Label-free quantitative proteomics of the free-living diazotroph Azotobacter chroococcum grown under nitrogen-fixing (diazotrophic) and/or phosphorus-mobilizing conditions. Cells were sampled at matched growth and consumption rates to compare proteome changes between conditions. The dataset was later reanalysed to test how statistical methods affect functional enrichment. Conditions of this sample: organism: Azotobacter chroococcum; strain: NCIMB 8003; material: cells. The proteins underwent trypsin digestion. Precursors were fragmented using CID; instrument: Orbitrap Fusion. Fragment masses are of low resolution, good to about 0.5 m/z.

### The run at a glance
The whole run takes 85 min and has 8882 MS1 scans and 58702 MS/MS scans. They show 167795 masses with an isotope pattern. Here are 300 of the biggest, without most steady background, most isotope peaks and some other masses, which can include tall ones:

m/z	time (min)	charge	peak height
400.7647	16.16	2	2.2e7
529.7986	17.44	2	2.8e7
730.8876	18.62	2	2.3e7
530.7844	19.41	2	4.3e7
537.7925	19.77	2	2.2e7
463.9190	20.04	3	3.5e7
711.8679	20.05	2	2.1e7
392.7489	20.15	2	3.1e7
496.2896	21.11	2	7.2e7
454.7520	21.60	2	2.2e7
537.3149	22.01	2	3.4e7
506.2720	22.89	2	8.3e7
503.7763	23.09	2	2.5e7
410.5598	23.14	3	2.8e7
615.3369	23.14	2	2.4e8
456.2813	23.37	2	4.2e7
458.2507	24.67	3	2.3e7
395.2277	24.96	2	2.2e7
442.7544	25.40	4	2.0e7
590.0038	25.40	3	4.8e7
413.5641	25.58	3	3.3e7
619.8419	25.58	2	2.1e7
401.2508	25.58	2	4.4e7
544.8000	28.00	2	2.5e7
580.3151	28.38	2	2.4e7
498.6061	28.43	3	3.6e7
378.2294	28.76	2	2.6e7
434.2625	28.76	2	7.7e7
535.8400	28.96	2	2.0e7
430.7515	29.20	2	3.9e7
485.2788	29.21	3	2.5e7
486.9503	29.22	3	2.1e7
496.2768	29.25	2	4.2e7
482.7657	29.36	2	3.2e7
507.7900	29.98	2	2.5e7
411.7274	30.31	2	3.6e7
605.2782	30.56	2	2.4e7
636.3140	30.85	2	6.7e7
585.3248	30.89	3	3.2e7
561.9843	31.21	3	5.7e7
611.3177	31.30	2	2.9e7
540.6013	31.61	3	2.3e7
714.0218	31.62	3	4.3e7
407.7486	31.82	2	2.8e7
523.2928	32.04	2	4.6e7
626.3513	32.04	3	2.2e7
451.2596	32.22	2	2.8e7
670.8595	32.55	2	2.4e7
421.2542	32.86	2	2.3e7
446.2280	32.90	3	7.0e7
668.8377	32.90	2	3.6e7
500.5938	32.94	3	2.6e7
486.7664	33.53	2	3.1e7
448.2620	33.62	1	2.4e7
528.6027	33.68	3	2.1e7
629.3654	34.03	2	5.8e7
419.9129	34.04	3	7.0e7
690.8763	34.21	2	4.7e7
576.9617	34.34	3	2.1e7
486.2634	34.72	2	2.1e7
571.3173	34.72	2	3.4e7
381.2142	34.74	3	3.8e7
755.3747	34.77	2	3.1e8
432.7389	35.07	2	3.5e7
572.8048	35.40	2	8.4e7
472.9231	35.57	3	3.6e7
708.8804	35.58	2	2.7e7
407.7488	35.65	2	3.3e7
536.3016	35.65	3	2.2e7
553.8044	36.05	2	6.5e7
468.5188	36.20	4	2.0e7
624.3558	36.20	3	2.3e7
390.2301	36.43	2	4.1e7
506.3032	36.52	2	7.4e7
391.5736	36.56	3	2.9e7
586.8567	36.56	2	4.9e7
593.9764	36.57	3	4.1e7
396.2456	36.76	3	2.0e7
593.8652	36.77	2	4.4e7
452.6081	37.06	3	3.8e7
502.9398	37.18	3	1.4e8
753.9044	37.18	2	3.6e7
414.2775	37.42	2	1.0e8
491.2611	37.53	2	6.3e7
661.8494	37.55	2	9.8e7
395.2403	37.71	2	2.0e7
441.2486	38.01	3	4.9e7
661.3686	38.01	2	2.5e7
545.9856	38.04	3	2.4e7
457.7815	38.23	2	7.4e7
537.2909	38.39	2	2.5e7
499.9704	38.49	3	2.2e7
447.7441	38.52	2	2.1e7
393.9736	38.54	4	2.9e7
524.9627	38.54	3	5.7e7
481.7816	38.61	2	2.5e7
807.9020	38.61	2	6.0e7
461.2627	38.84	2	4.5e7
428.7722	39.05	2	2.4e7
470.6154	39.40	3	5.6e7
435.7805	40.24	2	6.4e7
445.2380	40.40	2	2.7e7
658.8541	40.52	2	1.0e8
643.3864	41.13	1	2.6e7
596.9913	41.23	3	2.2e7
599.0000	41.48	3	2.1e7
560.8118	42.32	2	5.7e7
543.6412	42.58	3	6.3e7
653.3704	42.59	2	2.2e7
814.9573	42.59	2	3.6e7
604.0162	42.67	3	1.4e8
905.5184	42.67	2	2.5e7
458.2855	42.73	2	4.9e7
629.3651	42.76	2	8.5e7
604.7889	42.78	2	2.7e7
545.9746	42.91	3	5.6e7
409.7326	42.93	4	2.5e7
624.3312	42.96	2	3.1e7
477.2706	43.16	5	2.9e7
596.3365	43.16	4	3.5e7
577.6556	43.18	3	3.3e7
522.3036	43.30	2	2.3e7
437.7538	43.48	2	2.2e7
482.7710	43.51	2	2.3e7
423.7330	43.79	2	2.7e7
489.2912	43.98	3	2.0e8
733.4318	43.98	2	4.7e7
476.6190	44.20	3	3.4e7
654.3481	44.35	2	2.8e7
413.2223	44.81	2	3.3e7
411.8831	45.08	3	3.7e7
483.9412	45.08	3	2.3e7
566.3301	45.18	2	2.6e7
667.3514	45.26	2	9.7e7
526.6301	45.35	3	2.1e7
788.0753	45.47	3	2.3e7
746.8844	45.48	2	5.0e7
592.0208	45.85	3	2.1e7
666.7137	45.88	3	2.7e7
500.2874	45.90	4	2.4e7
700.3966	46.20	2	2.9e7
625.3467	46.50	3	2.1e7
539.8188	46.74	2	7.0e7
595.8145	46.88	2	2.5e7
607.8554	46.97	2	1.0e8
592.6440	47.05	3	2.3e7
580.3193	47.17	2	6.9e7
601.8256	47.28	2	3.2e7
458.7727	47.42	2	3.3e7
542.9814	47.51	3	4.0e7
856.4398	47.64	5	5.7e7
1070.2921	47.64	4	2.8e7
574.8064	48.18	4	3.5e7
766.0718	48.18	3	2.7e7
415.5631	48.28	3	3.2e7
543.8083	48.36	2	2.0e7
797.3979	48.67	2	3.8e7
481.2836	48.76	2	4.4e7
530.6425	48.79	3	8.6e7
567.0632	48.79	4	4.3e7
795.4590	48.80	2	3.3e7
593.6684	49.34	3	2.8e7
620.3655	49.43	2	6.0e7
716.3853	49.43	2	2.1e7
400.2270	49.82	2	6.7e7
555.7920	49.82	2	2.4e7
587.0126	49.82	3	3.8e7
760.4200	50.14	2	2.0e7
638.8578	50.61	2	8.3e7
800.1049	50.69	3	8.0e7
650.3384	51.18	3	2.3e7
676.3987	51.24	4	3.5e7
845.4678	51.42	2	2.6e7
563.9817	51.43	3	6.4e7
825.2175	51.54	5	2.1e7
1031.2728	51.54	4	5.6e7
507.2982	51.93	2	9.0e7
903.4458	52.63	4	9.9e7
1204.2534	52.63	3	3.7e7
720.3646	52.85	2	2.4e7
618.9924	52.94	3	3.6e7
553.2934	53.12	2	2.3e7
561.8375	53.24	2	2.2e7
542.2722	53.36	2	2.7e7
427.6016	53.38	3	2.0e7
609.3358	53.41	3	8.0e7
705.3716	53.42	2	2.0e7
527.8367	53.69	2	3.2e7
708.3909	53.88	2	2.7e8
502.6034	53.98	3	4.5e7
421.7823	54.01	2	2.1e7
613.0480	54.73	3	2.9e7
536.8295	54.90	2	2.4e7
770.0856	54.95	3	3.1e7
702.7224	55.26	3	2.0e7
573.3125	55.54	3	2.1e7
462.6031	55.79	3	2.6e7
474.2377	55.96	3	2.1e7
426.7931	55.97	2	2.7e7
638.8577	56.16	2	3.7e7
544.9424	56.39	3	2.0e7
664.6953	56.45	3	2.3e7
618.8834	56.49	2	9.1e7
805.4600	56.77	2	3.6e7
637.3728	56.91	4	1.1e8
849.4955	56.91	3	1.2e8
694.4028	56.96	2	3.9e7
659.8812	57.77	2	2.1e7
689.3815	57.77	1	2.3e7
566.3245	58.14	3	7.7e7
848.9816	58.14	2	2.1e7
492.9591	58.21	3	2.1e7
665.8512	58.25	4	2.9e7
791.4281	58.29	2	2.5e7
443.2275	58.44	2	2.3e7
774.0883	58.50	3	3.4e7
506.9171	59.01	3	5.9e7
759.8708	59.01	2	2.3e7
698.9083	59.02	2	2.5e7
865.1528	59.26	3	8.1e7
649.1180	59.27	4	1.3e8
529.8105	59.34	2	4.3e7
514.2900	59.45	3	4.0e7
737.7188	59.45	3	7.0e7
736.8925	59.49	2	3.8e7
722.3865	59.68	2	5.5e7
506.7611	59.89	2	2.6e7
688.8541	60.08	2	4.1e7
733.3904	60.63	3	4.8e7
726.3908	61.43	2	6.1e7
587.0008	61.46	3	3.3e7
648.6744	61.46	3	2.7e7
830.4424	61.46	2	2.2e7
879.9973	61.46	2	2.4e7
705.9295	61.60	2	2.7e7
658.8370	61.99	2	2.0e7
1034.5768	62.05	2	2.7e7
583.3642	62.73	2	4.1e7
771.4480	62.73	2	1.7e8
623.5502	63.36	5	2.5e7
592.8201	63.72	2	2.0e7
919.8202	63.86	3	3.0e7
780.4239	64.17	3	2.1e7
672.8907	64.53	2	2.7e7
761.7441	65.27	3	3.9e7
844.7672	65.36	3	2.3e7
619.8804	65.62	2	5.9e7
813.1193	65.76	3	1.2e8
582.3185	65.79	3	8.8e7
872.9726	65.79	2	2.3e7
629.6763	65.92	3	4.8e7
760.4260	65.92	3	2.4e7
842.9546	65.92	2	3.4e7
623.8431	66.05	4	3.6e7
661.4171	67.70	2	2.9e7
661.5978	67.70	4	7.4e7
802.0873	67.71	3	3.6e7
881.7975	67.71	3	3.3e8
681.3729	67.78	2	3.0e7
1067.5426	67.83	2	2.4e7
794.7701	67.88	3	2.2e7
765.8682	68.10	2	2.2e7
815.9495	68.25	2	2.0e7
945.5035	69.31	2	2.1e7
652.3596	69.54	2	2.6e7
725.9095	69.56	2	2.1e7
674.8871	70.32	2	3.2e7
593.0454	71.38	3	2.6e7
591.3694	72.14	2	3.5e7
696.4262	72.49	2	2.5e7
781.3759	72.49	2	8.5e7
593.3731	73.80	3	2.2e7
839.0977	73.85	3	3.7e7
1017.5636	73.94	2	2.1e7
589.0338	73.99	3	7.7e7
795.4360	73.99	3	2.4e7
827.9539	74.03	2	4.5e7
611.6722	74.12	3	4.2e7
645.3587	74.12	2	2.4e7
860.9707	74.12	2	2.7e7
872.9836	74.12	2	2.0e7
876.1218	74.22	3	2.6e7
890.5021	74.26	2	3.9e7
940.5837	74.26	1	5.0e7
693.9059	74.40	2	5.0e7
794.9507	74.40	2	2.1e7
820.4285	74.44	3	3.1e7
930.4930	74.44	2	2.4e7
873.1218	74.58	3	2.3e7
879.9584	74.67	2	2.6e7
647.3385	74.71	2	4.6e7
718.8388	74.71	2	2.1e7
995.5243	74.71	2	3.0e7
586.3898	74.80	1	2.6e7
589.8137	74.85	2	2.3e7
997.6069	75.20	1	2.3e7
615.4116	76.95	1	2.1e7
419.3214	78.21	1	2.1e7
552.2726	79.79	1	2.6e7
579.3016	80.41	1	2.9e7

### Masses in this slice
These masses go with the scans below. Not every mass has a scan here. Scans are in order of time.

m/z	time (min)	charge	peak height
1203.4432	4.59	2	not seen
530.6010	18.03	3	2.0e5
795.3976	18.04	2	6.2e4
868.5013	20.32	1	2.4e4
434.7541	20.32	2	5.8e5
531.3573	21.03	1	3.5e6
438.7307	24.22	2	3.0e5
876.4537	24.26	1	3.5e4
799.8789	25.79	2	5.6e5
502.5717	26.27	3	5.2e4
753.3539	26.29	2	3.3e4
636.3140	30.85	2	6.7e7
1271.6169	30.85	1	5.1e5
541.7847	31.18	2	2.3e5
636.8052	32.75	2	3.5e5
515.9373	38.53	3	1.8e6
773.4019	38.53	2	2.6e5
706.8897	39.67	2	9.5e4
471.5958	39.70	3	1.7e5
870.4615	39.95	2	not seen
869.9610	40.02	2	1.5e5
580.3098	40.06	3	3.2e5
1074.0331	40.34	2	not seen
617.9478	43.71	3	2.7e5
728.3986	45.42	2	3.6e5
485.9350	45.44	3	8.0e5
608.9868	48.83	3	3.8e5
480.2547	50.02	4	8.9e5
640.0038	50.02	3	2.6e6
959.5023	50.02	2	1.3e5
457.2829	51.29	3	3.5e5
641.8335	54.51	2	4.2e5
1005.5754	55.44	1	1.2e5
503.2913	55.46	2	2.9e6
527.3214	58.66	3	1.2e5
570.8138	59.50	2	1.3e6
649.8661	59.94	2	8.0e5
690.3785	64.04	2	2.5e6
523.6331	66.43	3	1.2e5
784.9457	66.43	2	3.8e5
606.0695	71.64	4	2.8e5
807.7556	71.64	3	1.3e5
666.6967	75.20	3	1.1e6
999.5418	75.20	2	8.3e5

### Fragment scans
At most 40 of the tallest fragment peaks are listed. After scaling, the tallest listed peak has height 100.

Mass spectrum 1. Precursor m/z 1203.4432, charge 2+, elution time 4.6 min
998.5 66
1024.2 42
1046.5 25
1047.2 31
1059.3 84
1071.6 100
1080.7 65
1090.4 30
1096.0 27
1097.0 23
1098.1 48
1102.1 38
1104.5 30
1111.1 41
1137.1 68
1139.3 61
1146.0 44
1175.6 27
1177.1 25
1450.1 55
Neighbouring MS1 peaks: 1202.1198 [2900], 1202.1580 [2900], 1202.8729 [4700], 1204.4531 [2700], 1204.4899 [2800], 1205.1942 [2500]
Top candidate: no peptide assigned

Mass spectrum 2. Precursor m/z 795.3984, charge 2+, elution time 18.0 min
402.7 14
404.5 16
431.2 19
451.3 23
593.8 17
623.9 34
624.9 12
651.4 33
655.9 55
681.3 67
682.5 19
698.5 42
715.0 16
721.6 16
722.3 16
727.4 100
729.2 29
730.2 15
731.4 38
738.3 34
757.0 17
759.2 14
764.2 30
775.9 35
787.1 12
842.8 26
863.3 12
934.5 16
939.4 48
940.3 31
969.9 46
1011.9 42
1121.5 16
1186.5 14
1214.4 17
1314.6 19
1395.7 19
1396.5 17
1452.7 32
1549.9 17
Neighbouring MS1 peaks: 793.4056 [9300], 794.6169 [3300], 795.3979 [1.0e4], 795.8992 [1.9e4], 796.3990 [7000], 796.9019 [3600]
Top candidate: HGAGAGSIPDAHDKEK
How sure: very high
Assigned peaks: 404.5 = y3+, 451.3 = b6+, 593.8 = b13++, 651.4 = b8+, 698.5 = y14++, 722.3 = b15++, 727.4 = y6+, 863.3 = b10+, 934.5 = b11+, 939.4 = y8+, 940.3 = y8+ isotope, 1121.5 = y10-H2O+, 1186.5 = b13+, 1314.6 = b14+, 1395.7 = y14+, 1452.7 = y15+

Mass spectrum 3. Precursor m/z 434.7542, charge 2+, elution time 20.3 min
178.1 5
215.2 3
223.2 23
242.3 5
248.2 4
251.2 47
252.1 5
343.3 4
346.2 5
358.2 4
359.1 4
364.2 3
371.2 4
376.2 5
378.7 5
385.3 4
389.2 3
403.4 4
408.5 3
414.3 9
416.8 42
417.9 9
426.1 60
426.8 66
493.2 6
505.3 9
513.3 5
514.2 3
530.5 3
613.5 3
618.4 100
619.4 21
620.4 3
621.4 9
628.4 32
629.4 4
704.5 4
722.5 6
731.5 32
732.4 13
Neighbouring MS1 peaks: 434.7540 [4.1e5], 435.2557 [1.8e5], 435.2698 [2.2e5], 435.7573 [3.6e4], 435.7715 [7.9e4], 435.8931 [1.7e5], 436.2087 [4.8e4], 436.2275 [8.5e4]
Top candidate: HLLEQTK
How sure: very high
Assigned peaks: 223.2 = a2+, 248.2 = y2+, 251.2 = b2+, 346.2 = b3-H2O+, 358.2 = y3-H2O+, 359.1 = y3-NH3+, 364.2 = b3+, 376.2 = y3+, 426.1 = parent-H2O++, 493.2 = b4+, 505.3 = y4+, 618.4 = y5+, 619.4 = y5+ isotope, 621.4 = b5+, 704.5 = b6-H2O+, 722.5 = b6+, 731.5 = y6+, 732.4 = y6+ isotope

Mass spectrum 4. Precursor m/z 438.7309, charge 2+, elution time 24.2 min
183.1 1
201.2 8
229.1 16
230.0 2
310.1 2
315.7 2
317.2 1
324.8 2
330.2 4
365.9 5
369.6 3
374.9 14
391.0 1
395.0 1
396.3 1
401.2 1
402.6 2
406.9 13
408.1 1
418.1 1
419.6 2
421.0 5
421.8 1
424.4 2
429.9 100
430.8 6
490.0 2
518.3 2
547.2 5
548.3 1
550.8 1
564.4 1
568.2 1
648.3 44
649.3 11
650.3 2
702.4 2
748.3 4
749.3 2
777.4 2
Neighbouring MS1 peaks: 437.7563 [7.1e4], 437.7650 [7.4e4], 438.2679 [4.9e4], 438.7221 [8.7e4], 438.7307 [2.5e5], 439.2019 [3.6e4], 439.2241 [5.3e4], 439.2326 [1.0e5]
Top candidate: VETGDSLR
How sure: very high
Assigned peaks: 201.2 = a2+, 229.1 = b2+, 330.2 = b3+, 429.9 = parent-H2O++, 547.2 = y5+, 548.3 = y5+ isotope, 648.3 = y6+, 649.3 = y6+ isotope

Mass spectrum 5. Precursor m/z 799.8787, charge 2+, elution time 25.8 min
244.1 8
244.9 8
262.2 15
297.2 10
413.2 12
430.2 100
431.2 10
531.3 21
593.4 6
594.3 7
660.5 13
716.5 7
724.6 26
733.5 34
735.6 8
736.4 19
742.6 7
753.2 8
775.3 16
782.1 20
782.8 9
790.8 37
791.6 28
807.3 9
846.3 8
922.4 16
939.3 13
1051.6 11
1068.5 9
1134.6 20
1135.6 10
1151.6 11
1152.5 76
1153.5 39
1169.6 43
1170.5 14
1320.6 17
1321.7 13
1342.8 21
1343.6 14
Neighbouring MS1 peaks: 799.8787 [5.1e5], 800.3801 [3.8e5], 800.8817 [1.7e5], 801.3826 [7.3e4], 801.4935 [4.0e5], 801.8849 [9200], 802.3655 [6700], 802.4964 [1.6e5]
Top candidate: QKPAGEAAADETPAQD
How sure: very high
Assigned peaks: 244.1 = y2-H2O+, 262.2 = y2+, 413.2 = y4-NH3+, 430.2 = y4+, 431.2 = y4+ isotope, 531.3 = y5+, 593.4 = b6-H2O+, 594.3 = b6-NH3+, 660.5 = y6+ or b14-H2O++, 733.5 = b15++, 736.4 = b8-NH3+, 775.3 = y7+, 790.8 = parent-H2O++, 846.3 = y8+, 922.4 = b10-NH3+, 1051.6 = b11-NH3+, 1068.5 = b11+, 1151.6 = b12-H2O+, 1152.5 = b12-NH3+, 1153.5 = b12-NH3+ isotope, 1169.6 = b12+, 1170.5 = b12+ isotope, 1320.6 = b14-NH3+, 1321.7 = b14-NH3+ isotope, 1342.8 = y14+, 1343.6 = y14+ isotope

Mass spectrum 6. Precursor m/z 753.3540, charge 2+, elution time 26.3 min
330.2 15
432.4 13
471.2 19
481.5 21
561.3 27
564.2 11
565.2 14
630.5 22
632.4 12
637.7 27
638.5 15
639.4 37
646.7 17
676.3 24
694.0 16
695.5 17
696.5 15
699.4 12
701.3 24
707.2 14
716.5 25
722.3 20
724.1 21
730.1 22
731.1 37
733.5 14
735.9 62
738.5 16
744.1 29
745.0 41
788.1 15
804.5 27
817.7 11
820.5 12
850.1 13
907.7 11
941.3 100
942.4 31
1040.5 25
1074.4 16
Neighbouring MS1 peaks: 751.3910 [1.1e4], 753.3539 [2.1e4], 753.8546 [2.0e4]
Top candidate: AC(cam)AYVHQDESAVR
How sure: very high
Assigned peaks: 471.2 = y8++, 561.3 = y5+, 565.2 = b5+, 637.7 = y11++, 676.3 = y6+, 941.3 = y8+, 942.4 = y8+ isotope, 1040.5 = y9+, 1074.4 = b9+

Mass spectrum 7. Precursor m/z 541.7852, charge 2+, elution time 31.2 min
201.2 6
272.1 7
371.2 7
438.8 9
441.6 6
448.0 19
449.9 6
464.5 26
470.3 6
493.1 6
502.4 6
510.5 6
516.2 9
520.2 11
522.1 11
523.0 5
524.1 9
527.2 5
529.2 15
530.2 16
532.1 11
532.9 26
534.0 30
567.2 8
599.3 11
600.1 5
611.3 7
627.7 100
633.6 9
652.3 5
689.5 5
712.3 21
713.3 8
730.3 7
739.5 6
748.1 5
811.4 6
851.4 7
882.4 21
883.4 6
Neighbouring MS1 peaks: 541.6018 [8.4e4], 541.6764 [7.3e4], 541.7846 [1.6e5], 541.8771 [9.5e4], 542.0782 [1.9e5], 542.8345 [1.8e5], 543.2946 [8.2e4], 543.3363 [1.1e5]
Top candidate: TVAVYSTADR
How sure: high
Assigned peaks: 201.2 = b2+, 371.2 = b4+, 441.6 = y8++, 516.2 = b5-H2O+, 532.1 = y5-NH3+, 532.9 = parent-H2O++, 712.3 = y6+, 713.3 = y6+ isotope, 811.4 = y7+, 882.4 = y8+, 883.4 = y8+ isotope

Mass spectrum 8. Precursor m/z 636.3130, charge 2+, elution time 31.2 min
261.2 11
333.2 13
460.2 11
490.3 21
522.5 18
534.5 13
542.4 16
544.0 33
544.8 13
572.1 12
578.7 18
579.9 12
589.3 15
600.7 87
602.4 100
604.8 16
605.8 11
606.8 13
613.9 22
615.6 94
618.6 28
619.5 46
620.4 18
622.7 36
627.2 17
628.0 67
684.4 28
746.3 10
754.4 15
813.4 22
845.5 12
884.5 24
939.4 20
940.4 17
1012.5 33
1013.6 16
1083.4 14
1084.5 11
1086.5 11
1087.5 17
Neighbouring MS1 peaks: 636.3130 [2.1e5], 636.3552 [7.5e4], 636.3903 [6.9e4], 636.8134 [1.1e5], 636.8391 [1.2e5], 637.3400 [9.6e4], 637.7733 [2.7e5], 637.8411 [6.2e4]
Top candidate: GQFGQTNYSAAK
How sure: high
Assigned peaks: 333.2 = b3+, 490.3 = a5+, 544.0 = y10++, 619.5 = b6+, 620.4 = b6+ isotope, 627.2 = parent-H2O++, 754.4 = y7+, 939.4 = y9+, 1086.5 = y10+

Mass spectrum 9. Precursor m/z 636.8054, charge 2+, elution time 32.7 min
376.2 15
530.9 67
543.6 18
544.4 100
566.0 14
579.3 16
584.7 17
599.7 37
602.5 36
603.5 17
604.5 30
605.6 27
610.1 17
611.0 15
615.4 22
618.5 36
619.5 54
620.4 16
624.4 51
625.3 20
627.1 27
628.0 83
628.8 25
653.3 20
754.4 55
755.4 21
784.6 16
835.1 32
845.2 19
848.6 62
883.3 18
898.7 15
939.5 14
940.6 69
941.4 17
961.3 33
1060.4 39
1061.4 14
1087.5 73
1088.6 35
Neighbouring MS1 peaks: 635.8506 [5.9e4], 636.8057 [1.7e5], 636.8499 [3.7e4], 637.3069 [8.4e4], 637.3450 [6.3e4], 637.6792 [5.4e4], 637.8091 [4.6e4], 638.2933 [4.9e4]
Top candidate: GQFGQ(deam)TNYSAAK
How sure: high
Assigned peaks: 376.2 = y4+, 544.4 = y10++, 628.0 = parent-H2O++, 653.3 = y6+, 754.4 = y7+, 755.4 = y7+ isotope, 883.3 = y8+, 940.6 = y9+, 941.4 = y9+ isotope, 1087.5 = y10+, 1088.6 = y10+ isotope

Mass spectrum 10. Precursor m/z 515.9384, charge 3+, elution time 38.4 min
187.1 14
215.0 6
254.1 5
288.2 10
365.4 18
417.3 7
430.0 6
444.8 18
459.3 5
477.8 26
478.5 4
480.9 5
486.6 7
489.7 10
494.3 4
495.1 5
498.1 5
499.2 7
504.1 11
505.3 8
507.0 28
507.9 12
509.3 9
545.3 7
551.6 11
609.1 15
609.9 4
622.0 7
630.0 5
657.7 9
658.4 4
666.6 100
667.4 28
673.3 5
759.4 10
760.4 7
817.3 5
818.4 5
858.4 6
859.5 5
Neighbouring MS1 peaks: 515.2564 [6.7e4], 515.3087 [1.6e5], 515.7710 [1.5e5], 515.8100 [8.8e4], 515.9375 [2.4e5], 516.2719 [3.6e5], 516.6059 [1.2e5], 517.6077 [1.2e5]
Top candidate: DVDDEKDAIKELR
How sure: very high
Assigned peaks: 187.1 = a2+, 215.0 = b2+, 288.2 = y2+, 365.4 = y6++, 417.3 = y3+, 444.8 = b8++ or y11+++, 477.8 = y12+++ or y8-H2O++, 545.3 = y4+, 551.6 = y9++, 609.1 = y10++, 630.0 = b11++, 658.4 = y5+, 666.6 = y11++, 817.3 = b7+

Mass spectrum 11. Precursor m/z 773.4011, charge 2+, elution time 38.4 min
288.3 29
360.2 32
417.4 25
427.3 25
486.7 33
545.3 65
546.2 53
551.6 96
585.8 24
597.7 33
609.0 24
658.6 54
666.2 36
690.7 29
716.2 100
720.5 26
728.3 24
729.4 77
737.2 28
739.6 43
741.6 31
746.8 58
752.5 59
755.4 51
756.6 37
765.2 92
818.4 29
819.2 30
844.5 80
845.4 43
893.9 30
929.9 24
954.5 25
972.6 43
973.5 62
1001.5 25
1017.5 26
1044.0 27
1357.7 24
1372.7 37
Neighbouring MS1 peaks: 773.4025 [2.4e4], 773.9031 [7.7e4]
The same neutral mass as scan 10, at another charge and at about the same time. Shared peaks include that scan's y2+, y3+, y4+, y5+, y9++, y10++ and y11++.
Top candidate: DVDDEKDAIKELR
How sure: very high
Assigned peaks: 288.3 = y2+, 417.4 = y3+, 486.7 = y8++, 545.3 = y4+, 551.6 = y9++, 609.0 = y10++, 658.6 = y5+, 666.2 = y11++, 729.4 = y6+, 765.2 = parent-NH3++, 844.5 = y7+, 845.4 = y7+ isotope, 954.5 = y8-H2O+, 972.6 = y8+, 1001.5 = b9+

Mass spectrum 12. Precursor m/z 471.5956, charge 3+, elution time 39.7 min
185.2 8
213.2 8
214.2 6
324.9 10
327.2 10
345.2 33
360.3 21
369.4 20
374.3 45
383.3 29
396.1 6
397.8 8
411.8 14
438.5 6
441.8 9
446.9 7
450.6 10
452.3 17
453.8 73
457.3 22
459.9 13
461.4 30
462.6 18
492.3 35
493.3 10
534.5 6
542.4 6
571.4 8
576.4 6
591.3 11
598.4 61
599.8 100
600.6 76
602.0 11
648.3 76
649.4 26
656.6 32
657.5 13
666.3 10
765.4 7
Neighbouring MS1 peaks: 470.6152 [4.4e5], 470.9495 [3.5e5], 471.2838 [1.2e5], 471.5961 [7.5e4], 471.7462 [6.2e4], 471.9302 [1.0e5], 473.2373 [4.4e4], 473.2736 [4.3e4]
Top candidate: VHQVDSVGVFTPK
How sure: very high
Assigned peaks: 324.9 = y6++ or b6-H2O++, 327.2 = y3-H2O+, 345.2 = y3+, 374.3 = y7++, 383.3 = b7++, 411.8 = b8++, 452.3 = b9-H2O++, 461.4 = b9++, 492.3 = y4+, 493.3 = y4+ isotope, 576.4 = b11-H2O++, 591.3 = y5+, 648.3 = y6+, 649.4 = y6+ isotope, 666.3 = b6+, 765.4 = b7+

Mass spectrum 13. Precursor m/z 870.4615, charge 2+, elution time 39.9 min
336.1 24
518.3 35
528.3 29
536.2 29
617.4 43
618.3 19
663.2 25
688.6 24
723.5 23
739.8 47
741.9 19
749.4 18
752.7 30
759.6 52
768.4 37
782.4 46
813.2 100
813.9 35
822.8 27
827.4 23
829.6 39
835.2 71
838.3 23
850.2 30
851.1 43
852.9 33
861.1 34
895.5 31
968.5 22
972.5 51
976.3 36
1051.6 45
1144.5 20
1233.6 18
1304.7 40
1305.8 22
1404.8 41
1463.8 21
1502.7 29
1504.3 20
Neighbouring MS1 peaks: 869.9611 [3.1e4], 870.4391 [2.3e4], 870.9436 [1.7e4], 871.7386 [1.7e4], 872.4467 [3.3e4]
Top candidate: VHVVTC(cam)AVNAAQNVEK as its M+1 isotope
How sure: very high
Assigned peaks: 336.1 = b3+, 518.3 = b5-H2O+, 536.2 = b5+, 617.4 = y5+, 618.3 = y5+ isotope, 688.6 = y6+, 749.4 = b7-H2O+, 759.6 = y7+, 861.1 = parent-H2O++, 972.5 = y9+, 1051.6 = b10+, 1233.6 = b12-NH3+, 1304.7 = y12+, 1305.8 = y12+ isotope, 1463.8 = b14+, 1502.7 = y14+

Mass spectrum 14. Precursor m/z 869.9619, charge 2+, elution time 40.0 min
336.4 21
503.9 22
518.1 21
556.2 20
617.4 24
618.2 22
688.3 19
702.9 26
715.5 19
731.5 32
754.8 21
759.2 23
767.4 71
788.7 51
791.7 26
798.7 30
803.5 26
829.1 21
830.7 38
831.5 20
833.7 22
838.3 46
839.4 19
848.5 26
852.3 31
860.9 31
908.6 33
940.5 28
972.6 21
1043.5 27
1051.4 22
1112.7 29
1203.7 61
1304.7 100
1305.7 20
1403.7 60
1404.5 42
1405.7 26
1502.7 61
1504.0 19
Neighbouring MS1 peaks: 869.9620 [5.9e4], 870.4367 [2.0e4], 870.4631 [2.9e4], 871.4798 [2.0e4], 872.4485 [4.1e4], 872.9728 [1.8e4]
Top candidate: VHVVTC(cam)AVNAAQNVEK
How sure: very high
Assigned peaks: 336.4 = b3+, 617.4 = y5+, 688.3 = y6+, 759.2 = y7+, 767.4 = b7+, 848.5 = b8-H2O+, 860.9 = parent-H2O++, 972.6 = y9+, 1043.5 = y10+, 1051.4 = b10+, 1203.7 = y11+, 1304.7 = y12+, 1305.7 = y12+ isotope, 1403.7 = y13+, 1404.5 = y13+ isotope, 1502.7 = y14+

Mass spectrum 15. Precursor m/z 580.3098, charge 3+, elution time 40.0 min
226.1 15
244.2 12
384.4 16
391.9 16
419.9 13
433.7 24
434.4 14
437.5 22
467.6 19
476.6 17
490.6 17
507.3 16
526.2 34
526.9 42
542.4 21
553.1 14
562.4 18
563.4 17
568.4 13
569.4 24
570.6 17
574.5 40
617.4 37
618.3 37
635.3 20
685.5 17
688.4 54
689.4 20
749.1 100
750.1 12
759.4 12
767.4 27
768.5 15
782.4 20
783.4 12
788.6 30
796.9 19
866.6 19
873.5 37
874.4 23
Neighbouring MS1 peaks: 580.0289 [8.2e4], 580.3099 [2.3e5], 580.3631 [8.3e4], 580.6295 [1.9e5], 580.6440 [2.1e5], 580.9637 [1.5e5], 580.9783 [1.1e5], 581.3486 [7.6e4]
Same neutral mass as scan 14, at another charge and at about the same time. Shared peaks include that scan's b7+, y5+, y6+ and y7+.
Top candidate: VHVVTC(cam)AVNAAQNVEK
How sure: high
Assigned peaks: 384.4 = b7++, 433.7 = b8++, 437.5 = y8++, 526.2 = b10++, 574.5 = parent-H2O+++, 617.4 = y5+, 688.4 = y6+, 689.4 = y6+ isotope, 759.4 = y7+, 767.4 = b7+, 768.5 = b7+ isotope, 796.9 = b15++, 866.6 = b8+, 873.5 = y8+, 874.4 = y8+ isotope

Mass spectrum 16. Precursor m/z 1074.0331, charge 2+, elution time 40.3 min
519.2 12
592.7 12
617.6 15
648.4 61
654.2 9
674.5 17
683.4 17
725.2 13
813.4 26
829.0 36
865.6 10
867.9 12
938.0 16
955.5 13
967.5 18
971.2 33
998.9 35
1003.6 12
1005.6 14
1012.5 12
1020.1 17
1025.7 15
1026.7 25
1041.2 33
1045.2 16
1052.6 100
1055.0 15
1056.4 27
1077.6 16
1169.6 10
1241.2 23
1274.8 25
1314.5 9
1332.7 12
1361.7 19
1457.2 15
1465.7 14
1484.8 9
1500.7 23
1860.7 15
Top candidate: unidentified

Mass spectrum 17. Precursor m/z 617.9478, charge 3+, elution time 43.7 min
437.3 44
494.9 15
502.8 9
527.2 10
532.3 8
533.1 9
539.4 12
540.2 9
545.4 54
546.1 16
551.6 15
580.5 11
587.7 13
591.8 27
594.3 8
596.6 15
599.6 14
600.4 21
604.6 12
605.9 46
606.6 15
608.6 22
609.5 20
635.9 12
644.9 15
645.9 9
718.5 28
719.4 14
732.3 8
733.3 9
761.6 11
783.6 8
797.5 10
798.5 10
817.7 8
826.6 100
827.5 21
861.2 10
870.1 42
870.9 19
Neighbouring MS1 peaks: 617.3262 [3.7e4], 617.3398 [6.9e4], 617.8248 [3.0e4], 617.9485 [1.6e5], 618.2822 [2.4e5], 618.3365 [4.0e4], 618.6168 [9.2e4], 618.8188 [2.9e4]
Top candidate: LSSEFNWDPDDHHPR
How sure: very high
Assigned peaks: 437.3 = y7++, 494.9 = y8++, 596.6 = b10++, 644.9 = y10++ or b11-H2O++, 718.5 = y11++, 826.6 = y13++, 870.1 = y14++

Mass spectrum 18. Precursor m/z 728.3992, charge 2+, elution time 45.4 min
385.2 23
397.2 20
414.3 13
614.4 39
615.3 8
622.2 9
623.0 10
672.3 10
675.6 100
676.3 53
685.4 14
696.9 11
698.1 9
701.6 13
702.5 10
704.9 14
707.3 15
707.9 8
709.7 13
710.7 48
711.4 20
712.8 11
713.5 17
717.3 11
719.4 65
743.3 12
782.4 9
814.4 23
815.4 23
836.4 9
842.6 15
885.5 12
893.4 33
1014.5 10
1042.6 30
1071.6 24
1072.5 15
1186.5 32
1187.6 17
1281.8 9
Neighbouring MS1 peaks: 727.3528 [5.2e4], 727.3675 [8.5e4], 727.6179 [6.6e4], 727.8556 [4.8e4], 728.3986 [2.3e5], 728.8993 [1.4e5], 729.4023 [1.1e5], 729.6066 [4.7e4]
Top candidate: LRDWAAESLPAAR
How sure: very high
Assigned peaks: 385.2 = b3+, 397.2 = y4-NH3+, 414.3 = y4+, 614.4 = y6+, 615.3 = y6+ isotope, 713.5 = b6+, 719.4 = parent-H2O++, 743.3 = y7+, 814.4 = y8+, 842.6 = b7+, 885.5 = y9+, 1042.6 = b9+, 1071.6 = y10+, 1072.5 = y10+ isotope, 1186.5 = y11+, 1187.6 = y11+ isotope, 1281.8 = b12+

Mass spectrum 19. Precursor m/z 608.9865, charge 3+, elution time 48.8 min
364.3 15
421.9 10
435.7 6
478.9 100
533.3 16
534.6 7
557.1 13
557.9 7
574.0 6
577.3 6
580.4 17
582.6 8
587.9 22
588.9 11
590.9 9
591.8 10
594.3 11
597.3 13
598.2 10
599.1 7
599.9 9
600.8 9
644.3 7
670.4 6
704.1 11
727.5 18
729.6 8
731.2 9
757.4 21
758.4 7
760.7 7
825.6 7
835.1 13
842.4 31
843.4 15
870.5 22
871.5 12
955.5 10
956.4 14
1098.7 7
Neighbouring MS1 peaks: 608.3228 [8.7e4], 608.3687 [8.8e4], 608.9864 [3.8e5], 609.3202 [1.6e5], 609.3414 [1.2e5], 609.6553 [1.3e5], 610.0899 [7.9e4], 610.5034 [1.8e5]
Top candidate: unknown

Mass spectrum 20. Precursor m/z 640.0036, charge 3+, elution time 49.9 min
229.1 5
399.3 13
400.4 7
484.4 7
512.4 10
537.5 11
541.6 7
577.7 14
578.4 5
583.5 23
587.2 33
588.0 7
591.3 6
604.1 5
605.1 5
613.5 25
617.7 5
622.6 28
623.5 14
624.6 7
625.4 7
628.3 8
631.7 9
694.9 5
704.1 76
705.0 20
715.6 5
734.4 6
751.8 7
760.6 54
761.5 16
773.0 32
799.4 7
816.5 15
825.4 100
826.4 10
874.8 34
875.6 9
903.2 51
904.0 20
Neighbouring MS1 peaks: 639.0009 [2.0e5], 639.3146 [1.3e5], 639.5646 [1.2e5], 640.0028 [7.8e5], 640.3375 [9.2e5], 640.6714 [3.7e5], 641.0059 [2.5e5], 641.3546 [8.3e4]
Top candidate: LGVEIYAVSTDTHFTHK
How sure: very high
Assigned peaks: 399.3 = b4+, 512.4 = b5+, 537.5 = y9++, 583.5 = y15+++, 587.2 = y10++, 613.5 = y11-H2O++, 622.6 = y11++, 694.9 = y12-H2O++, 704.1 = y12++, 760.6 = y13++, 825.4 = y14++, 874.8 = y15++, 903.2 = y16++

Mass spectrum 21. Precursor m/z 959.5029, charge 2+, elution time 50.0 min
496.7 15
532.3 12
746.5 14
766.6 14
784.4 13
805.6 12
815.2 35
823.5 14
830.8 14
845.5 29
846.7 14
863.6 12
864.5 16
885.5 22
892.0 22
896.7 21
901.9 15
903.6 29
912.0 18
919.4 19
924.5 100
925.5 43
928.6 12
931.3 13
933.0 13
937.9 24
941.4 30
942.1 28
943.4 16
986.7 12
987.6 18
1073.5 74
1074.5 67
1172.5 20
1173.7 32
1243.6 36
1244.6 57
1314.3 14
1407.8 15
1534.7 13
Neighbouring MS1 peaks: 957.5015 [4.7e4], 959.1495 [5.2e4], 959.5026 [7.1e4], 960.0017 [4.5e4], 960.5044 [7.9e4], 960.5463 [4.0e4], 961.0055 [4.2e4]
Top candidate: LGVEIYAVSTDTHFTHK
How sure: high
Assigned peaks: 532.3 = y4+, 746.5 = b7+, 845.5 = b8+, 846.7 = b8+ isotope, 885.5 = y7+, 1073.5 = y9+, 1172.5 = y10+, 1243.6 = y11+

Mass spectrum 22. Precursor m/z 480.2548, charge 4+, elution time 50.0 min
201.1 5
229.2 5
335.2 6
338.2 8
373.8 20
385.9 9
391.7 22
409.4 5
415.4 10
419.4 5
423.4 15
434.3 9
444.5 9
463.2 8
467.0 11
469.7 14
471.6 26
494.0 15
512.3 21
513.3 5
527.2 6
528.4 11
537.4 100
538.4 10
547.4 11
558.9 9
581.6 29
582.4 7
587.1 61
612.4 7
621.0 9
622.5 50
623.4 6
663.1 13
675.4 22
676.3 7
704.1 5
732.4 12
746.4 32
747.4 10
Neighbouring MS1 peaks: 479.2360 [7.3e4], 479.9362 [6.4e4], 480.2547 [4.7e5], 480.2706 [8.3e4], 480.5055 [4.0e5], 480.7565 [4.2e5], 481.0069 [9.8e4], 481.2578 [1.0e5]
The same neutral mass as scan 20, at another charge and at about the same time. Recurring here: that scan's b5+, y9++, y10++, y11++ and y12++.
Top candidate: LGVEIYAVSTDTHFTHK
How sure: high
Assigned peaks: 335.2 = y5++, 385.9 = y6++ or y10-H2O+++, 391.7 = y10+++, 415.4 = y11+++, 423.4 = b8++, 467.0 = b9++, 469.7 = y12+++, 494.0 = y8++, 512.3 = b5+, 513.3 = b5+ isotope, 537.4 = y9++, 587.1 = y10++, 622.5 = y11++, 675.4 = b6+, 676.3 = b6+ isotope, 704.1 = y12++, 746.4 = b7+, 747.4 = b7+ isotope

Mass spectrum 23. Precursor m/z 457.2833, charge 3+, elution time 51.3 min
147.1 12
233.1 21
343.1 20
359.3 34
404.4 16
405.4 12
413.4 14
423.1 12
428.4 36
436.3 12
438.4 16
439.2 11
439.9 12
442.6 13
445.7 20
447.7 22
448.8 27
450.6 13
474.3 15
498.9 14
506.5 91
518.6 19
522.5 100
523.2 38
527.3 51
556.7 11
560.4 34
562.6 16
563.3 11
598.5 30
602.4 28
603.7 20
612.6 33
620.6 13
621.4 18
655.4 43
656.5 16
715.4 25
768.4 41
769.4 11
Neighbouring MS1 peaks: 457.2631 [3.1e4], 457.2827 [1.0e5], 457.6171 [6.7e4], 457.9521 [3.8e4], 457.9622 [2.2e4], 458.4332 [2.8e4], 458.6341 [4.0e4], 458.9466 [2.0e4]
Top candidate: RDALAQLKDLVK
How sure: very high
Assigned peaks: 147.1 = y1+, 343.1 = b3+, 359.3 = y3+, 413.4 = y7-H2O++, 439.9 = b8-H2O++, 448.8 = b8++ or y8-H2O++, 474.3 = y4+, 506.5 = b9++, 527.3 = b5+, 563.3 = b10++, 602.4 = y5+, 612.6 = b11++, 655.4 = b6+, 656.5 = b6+ isotope, 715.4 = y6+, 768.4 = b7+, 769.4 = b7+ isotope

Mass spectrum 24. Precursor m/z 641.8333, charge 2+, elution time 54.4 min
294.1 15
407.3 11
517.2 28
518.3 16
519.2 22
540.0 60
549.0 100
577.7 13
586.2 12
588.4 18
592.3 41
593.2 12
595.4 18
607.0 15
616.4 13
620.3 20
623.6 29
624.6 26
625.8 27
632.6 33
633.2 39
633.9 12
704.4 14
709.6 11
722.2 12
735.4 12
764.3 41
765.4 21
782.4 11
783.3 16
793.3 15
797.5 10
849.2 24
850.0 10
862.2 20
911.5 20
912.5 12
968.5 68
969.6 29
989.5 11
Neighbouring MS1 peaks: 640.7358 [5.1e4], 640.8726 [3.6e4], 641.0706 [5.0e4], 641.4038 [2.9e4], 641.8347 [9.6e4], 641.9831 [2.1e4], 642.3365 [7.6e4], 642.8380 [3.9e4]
Top candidate: VSQGFDGNALFK
How sure: very high
Assigned peaks: 294.1 = y2+, 407.3 = y3+, 519.2 = b5+, 540.0 = y10-H2O++, 549.0 = y10++, 592.3 = y5+, 593.2 = y5+ isotope, 616.4 = b6-H2O+, 633.2 = parent-H2O++, 764.3 = y7+, 765.4 = y7+ isotope, 911.5 = y8+, 912.5 = y8+ isotope, 968.5 = y9+, 969.6 = y9+ isotope, 989.5 = b10+

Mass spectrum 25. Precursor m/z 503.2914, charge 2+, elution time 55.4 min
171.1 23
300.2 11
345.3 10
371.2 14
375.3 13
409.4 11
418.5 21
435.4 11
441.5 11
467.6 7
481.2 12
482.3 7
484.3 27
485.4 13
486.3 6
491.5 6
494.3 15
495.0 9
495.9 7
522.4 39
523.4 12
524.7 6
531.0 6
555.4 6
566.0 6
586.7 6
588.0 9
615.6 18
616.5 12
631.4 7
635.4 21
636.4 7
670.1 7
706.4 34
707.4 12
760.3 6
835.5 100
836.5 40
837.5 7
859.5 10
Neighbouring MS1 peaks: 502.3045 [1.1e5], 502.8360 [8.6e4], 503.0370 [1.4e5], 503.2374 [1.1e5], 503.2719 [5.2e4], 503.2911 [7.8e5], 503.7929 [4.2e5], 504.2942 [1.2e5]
Top candidate: AVEALFEVK
How sure: very high
Assigned peaks: 171.1 = b2+, 300.2 = b3+, 371.2 = b4+, 375.3 = y3+, 409.4 = y7-H2O++, 418.5 = y7++, 484.3 = b5+, 494.3 = parent-H2O++, 522.4 = y4+, 523.4 = y4+ isotope, 631.4 = b6+, 635.4 = y5+, 636.4 = y5+ isotope, 706.4 = y6+, 707.4 = y6+ isotope, 760.3 = b7+, 835.5 = y7+, 836.5 = y7+ isotope, 859.5 = b8+

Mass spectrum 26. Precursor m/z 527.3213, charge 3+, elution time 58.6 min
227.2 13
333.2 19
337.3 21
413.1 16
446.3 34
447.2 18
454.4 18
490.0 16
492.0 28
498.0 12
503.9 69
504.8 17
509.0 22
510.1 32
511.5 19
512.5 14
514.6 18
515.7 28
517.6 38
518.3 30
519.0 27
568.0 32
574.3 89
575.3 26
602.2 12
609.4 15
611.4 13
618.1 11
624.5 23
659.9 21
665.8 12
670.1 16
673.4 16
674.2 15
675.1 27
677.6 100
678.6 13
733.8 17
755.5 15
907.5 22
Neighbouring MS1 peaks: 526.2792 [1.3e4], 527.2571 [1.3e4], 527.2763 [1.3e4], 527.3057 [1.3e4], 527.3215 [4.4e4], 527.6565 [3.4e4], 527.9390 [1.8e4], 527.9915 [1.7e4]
Top candidate: LLDARAPGIVGAITGR
How sure: very high
Assigned peaks: 227.2 = b2+, 333.2 = y3+, 337.3 = y7++, 446.3 = y4+, 454.4 = b9++, 490.0 = y15+++, 503.9 = b10++, 568.0 = b12++, 574.3 = y6+, 575.3 = y6+ isotope, 624.5 = b13++, 673.4 = y7+, 675.1 = b14++, 677.6 = y14++, 733.8 = y15++, 907.5 = b9+

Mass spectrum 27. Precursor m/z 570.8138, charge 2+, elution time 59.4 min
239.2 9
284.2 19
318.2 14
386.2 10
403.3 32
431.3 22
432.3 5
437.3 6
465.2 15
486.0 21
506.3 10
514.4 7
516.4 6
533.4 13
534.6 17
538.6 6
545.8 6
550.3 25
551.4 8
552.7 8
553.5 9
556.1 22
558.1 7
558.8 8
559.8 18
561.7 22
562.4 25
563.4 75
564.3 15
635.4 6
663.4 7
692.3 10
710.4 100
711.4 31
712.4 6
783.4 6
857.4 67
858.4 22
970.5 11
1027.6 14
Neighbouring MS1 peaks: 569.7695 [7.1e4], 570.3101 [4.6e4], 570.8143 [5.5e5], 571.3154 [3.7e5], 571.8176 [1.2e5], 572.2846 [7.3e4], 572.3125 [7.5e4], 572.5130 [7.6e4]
Top candidate: IGLFFGSNTGK
How sure: very high
Assigned peaks: 284.2 = b3+, 403.3 = a4+, 431.3 = b4+, 432.3 = b4+ isotope, 486.0 = y9++, 506.3 = y5+, 514.4 = y10++, 561.7 = parent-H2O++, 563.4 = y6+, 564.3 = y6+ isotope, 635.4 = b6+, 710.4 = y7+, 711.4 = y7+ isotope, 857.4 = y8+, 858.4 = y8+ isotope, 970.5 = y9+, 1027.6 = y10+

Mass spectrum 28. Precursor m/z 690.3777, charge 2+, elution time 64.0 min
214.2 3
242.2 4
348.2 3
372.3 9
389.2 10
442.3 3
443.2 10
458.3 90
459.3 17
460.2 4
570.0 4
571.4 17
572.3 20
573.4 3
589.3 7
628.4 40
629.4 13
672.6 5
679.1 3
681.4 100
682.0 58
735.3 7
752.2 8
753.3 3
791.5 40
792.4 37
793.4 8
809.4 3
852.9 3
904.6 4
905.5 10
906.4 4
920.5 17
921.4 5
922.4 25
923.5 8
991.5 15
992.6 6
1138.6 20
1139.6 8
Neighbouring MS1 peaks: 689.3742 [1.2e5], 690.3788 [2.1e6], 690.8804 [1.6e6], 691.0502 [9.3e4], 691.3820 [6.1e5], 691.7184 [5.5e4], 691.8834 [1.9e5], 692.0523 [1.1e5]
Top candidate: QLFAEYGLPVSR
How sure: very high
Assigned peaks: 214.2 = a2+, 242.2 = b2+, 372.3 = b3-NH3+, 389.2 = b3+, 442.3 = b4-H2O+, 443.2 = b4-NH3+, 458.3 = y4+, 459.3 = y4+ isotope, 570.0 = y10++, 571.4 = y5+, 572.3 = b5-NH3+, 573.4 = b5-NH3+ isotope, 589.3 = b5+, 628.4 = y6+, 629.4 = y6+ isotope, 681.4 = parent-H2O++, 735.3 = b6-NH3+, 791.5 = y7+, 809.4 = b7+, 904.6 = b8-H2O+, 905.5 = b8-NH3+, 906.4 = b8-NH3+ isotope, 920.5 = y8+, 921.4 = y8+ isotope, 922.4 = b8+, 923.5 = b8+ isotope, 991.5 = y9+, 992.6 = y9+ isotope, 1138.6 = y10+, 1139.6 = y10+ isotope

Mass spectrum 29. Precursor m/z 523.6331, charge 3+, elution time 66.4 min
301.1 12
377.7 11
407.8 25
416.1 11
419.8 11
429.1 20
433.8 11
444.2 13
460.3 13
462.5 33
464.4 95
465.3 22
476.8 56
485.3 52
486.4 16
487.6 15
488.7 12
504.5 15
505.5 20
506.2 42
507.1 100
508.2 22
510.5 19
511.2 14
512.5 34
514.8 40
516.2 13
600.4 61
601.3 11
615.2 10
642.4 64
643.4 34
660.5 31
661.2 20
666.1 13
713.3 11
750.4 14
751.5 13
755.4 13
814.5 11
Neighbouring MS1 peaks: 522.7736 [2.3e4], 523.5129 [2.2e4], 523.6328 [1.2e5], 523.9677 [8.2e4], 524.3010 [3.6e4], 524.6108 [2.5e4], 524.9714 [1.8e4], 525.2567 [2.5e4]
Top candidate: ASQELLITLDPNVR
How sure: high
Assigned peaks: 407.8 = y7++, 416.1 = b4+, 429.1 = b8++, 464.4 = y8++, 485.3 = y4+, 486.4 = y4+ isotope, 600.4 = y5+, 601.3 = y5+ isotope, 713.3 = y6+, 755.4 = b7+, 814.5 = y7+

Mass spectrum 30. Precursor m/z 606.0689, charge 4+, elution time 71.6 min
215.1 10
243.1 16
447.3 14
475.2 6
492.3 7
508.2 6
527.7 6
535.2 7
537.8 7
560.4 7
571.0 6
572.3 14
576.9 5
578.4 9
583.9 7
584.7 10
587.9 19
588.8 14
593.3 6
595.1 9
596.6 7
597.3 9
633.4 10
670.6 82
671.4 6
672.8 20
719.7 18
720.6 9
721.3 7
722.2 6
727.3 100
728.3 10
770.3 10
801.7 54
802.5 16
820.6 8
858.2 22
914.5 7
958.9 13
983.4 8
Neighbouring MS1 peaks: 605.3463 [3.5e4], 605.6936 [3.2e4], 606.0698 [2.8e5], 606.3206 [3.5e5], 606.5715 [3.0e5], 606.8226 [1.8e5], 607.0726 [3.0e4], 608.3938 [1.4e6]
Top candidate: LEYTSLLYVPSHAPFDLYHR
How sure: very high
Assigned peaks: 215.1 = a2+, 243.1 = b2+, 447.3 = y11+++, 475.2 = y3+, 572.3 = y14+++, 578.4 = y9++, 670.6 = y11++, 672.8 = y17+++, 719.7 = y12++, 727.3 = y18+++, 770.3 = y19+++, 801.7 = y13++, 820.6 = b7+, 858.2 = y14++, 914.5 = y15++, 983.4 = b8+

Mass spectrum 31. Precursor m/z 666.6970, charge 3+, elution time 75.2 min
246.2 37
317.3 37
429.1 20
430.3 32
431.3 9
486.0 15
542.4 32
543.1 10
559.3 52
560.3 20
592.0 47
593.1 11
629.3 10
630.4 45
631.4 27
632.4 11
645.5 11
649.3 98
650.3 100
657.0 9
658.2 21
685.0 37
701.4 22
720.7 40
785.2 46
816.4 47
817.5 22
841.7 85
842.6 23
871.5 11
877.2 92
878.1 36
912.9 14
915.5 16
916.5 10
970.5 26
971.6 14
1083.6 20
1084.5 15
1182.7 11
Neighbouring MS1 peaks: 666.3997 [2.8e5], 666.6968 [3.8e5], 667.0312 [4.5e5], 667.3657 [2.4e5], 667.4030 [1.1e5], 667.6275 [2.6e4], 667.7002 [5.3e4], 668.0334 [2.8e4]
Top candidate: VDGQAGTLEVLVDAAELAAR
How sure: very high
Assigned peaks: 246.2 = y2+, 317.3 = y3+, 430.3 = y4+, 431.3 = y4+ isotope, 486.0 = b10++, 542.4 = b11++, 559.3 = y5+, 560.3 = y5+ isotope, 592.0 = b12++, 629.3 = b7+, 630.4 = y6+, 649.3 = b13++, 685.0 = b14++, 701.4 = y7+, 720.7 = b15++, 785.2 = b16++, 816.4 = y8+, 817.5 = y8+ isotope, 841.7 = b17++, 871.5 = b9+, 877.2 = b18++, 912.9 = b19++, 915.5 = y9+, 916.5 = y9+ isotope, 970.5 = b10+, 971.6 = b10+ isotope, 1083.6 = b11+, 1084.5 = b11+ isotope, 1182.7 = b12+

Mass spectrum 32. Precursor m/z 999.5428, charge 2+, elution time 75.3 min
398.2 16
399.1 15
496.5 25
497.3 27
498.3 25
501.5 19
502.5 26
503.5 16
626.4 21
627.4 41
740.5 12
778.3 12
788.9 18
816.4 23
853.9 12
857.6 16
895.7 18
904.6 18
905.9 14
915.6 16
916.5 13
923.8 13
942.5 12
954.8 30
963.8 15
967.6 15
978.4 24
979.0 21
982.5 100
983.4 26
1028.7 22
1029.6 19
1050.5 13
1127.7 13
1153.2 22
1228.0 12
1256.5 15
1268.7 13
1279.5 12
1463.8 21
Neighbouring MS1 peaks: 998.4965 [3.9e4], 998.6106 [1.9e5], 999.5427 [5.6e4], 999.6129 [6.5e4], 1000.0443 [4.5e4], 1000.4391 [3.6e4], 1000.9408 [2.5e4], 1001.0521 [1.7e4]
Top candidate: VDGQAGTLEVLVDAAELAAR
How sure: high
Assigned peaks: 816.4 = y8+, 915.6 = y9+, 1028.7 = y10+, 1029.6 = y10+ isotope, 1127.7 = y11+

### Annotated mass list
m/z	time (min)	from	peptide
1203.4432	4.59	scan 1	unknown
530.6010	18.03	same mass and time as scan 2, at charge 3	HGAGAGSIPDAHDKEK
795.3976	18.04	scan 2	HGAGAGSIPDAHDKEK
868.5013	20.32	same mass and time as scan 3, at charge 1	HLLEQTK
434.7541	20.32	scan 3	HLLEQTK
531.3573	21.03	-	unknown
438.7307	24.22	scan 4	VETGDSLR
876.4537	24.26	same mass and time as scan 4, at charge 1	VETGDSLR
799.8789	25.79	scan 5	QKPAGEAAADETPAQD
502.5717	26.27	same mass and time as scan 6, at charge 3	AC(cam)AYVHQDESAVR
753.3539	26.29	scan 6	AC(cam)AYVHQDESAVR
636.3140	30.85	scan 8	GQFGQTNYSAAK
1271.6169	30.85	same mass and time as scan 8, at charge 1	GQFGQTNYSAAK
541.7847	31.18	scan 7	TVAVYSTADR
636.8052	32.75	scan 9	GQFGQ(deam)TNYSAAK
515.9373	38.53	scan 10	DVDDEKDAIKELR
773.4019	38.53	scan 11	DVDDEKDAIKELR
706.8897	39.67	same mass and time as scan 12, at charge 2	VHQVDSVGVFTPK
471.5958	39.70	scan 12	VHQVDSVGVFTPK
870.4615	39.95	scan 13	VHVVTC(cam)AVNAAQNVEK as its M+1 isotope
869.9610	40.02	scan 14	VHVVTC(cam)AVNAAQNVEK
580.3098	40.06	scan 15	VHVVTC(cam)AVNAAQNVEK
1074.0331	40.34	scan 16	unknown
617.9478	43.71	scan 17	LSSEFNWDPDDHHPR
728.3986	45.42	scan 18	LRDWAAESLPAAR
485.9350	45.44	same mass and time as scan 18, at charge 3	LRDWAAESLPAAR
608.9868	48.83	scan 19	unknown
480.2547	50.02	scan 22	LGVEIYAVSTDTHFTHK
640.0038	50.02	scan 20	LGVEIYAVSTDTHFTHK
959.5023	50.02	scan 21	LGVEIYAVSTDTHFTHK
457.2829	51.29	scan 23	RDALAQLKDLVK
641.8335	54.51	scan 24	VSQGFDGNALFK
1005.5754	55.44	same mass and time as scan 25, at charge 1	AVEALFEVK
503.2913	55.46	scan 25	AVEALFEVK
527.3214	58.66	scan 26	LLDARAPGIVGAITGR
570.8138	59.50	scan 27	IGLFFGSNTGK
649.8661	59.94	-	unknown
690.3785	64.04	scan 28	QLFAEYGLPVSR
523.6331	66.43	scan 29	ASQELLITLDPNVR
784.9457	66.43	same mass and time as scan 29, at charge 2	ASQELLITLDPNVR
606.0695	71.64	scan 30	LEYTSLLYVPSHAPFDLYHR
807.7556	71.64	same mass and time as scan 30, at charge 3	LEYTSLLYVPSHAPFDLYHR
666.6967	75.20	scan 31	VDGQAGTLEVLVDAAELAAR
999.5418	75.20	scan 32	VDGQAGTLEVLVDAAELAAR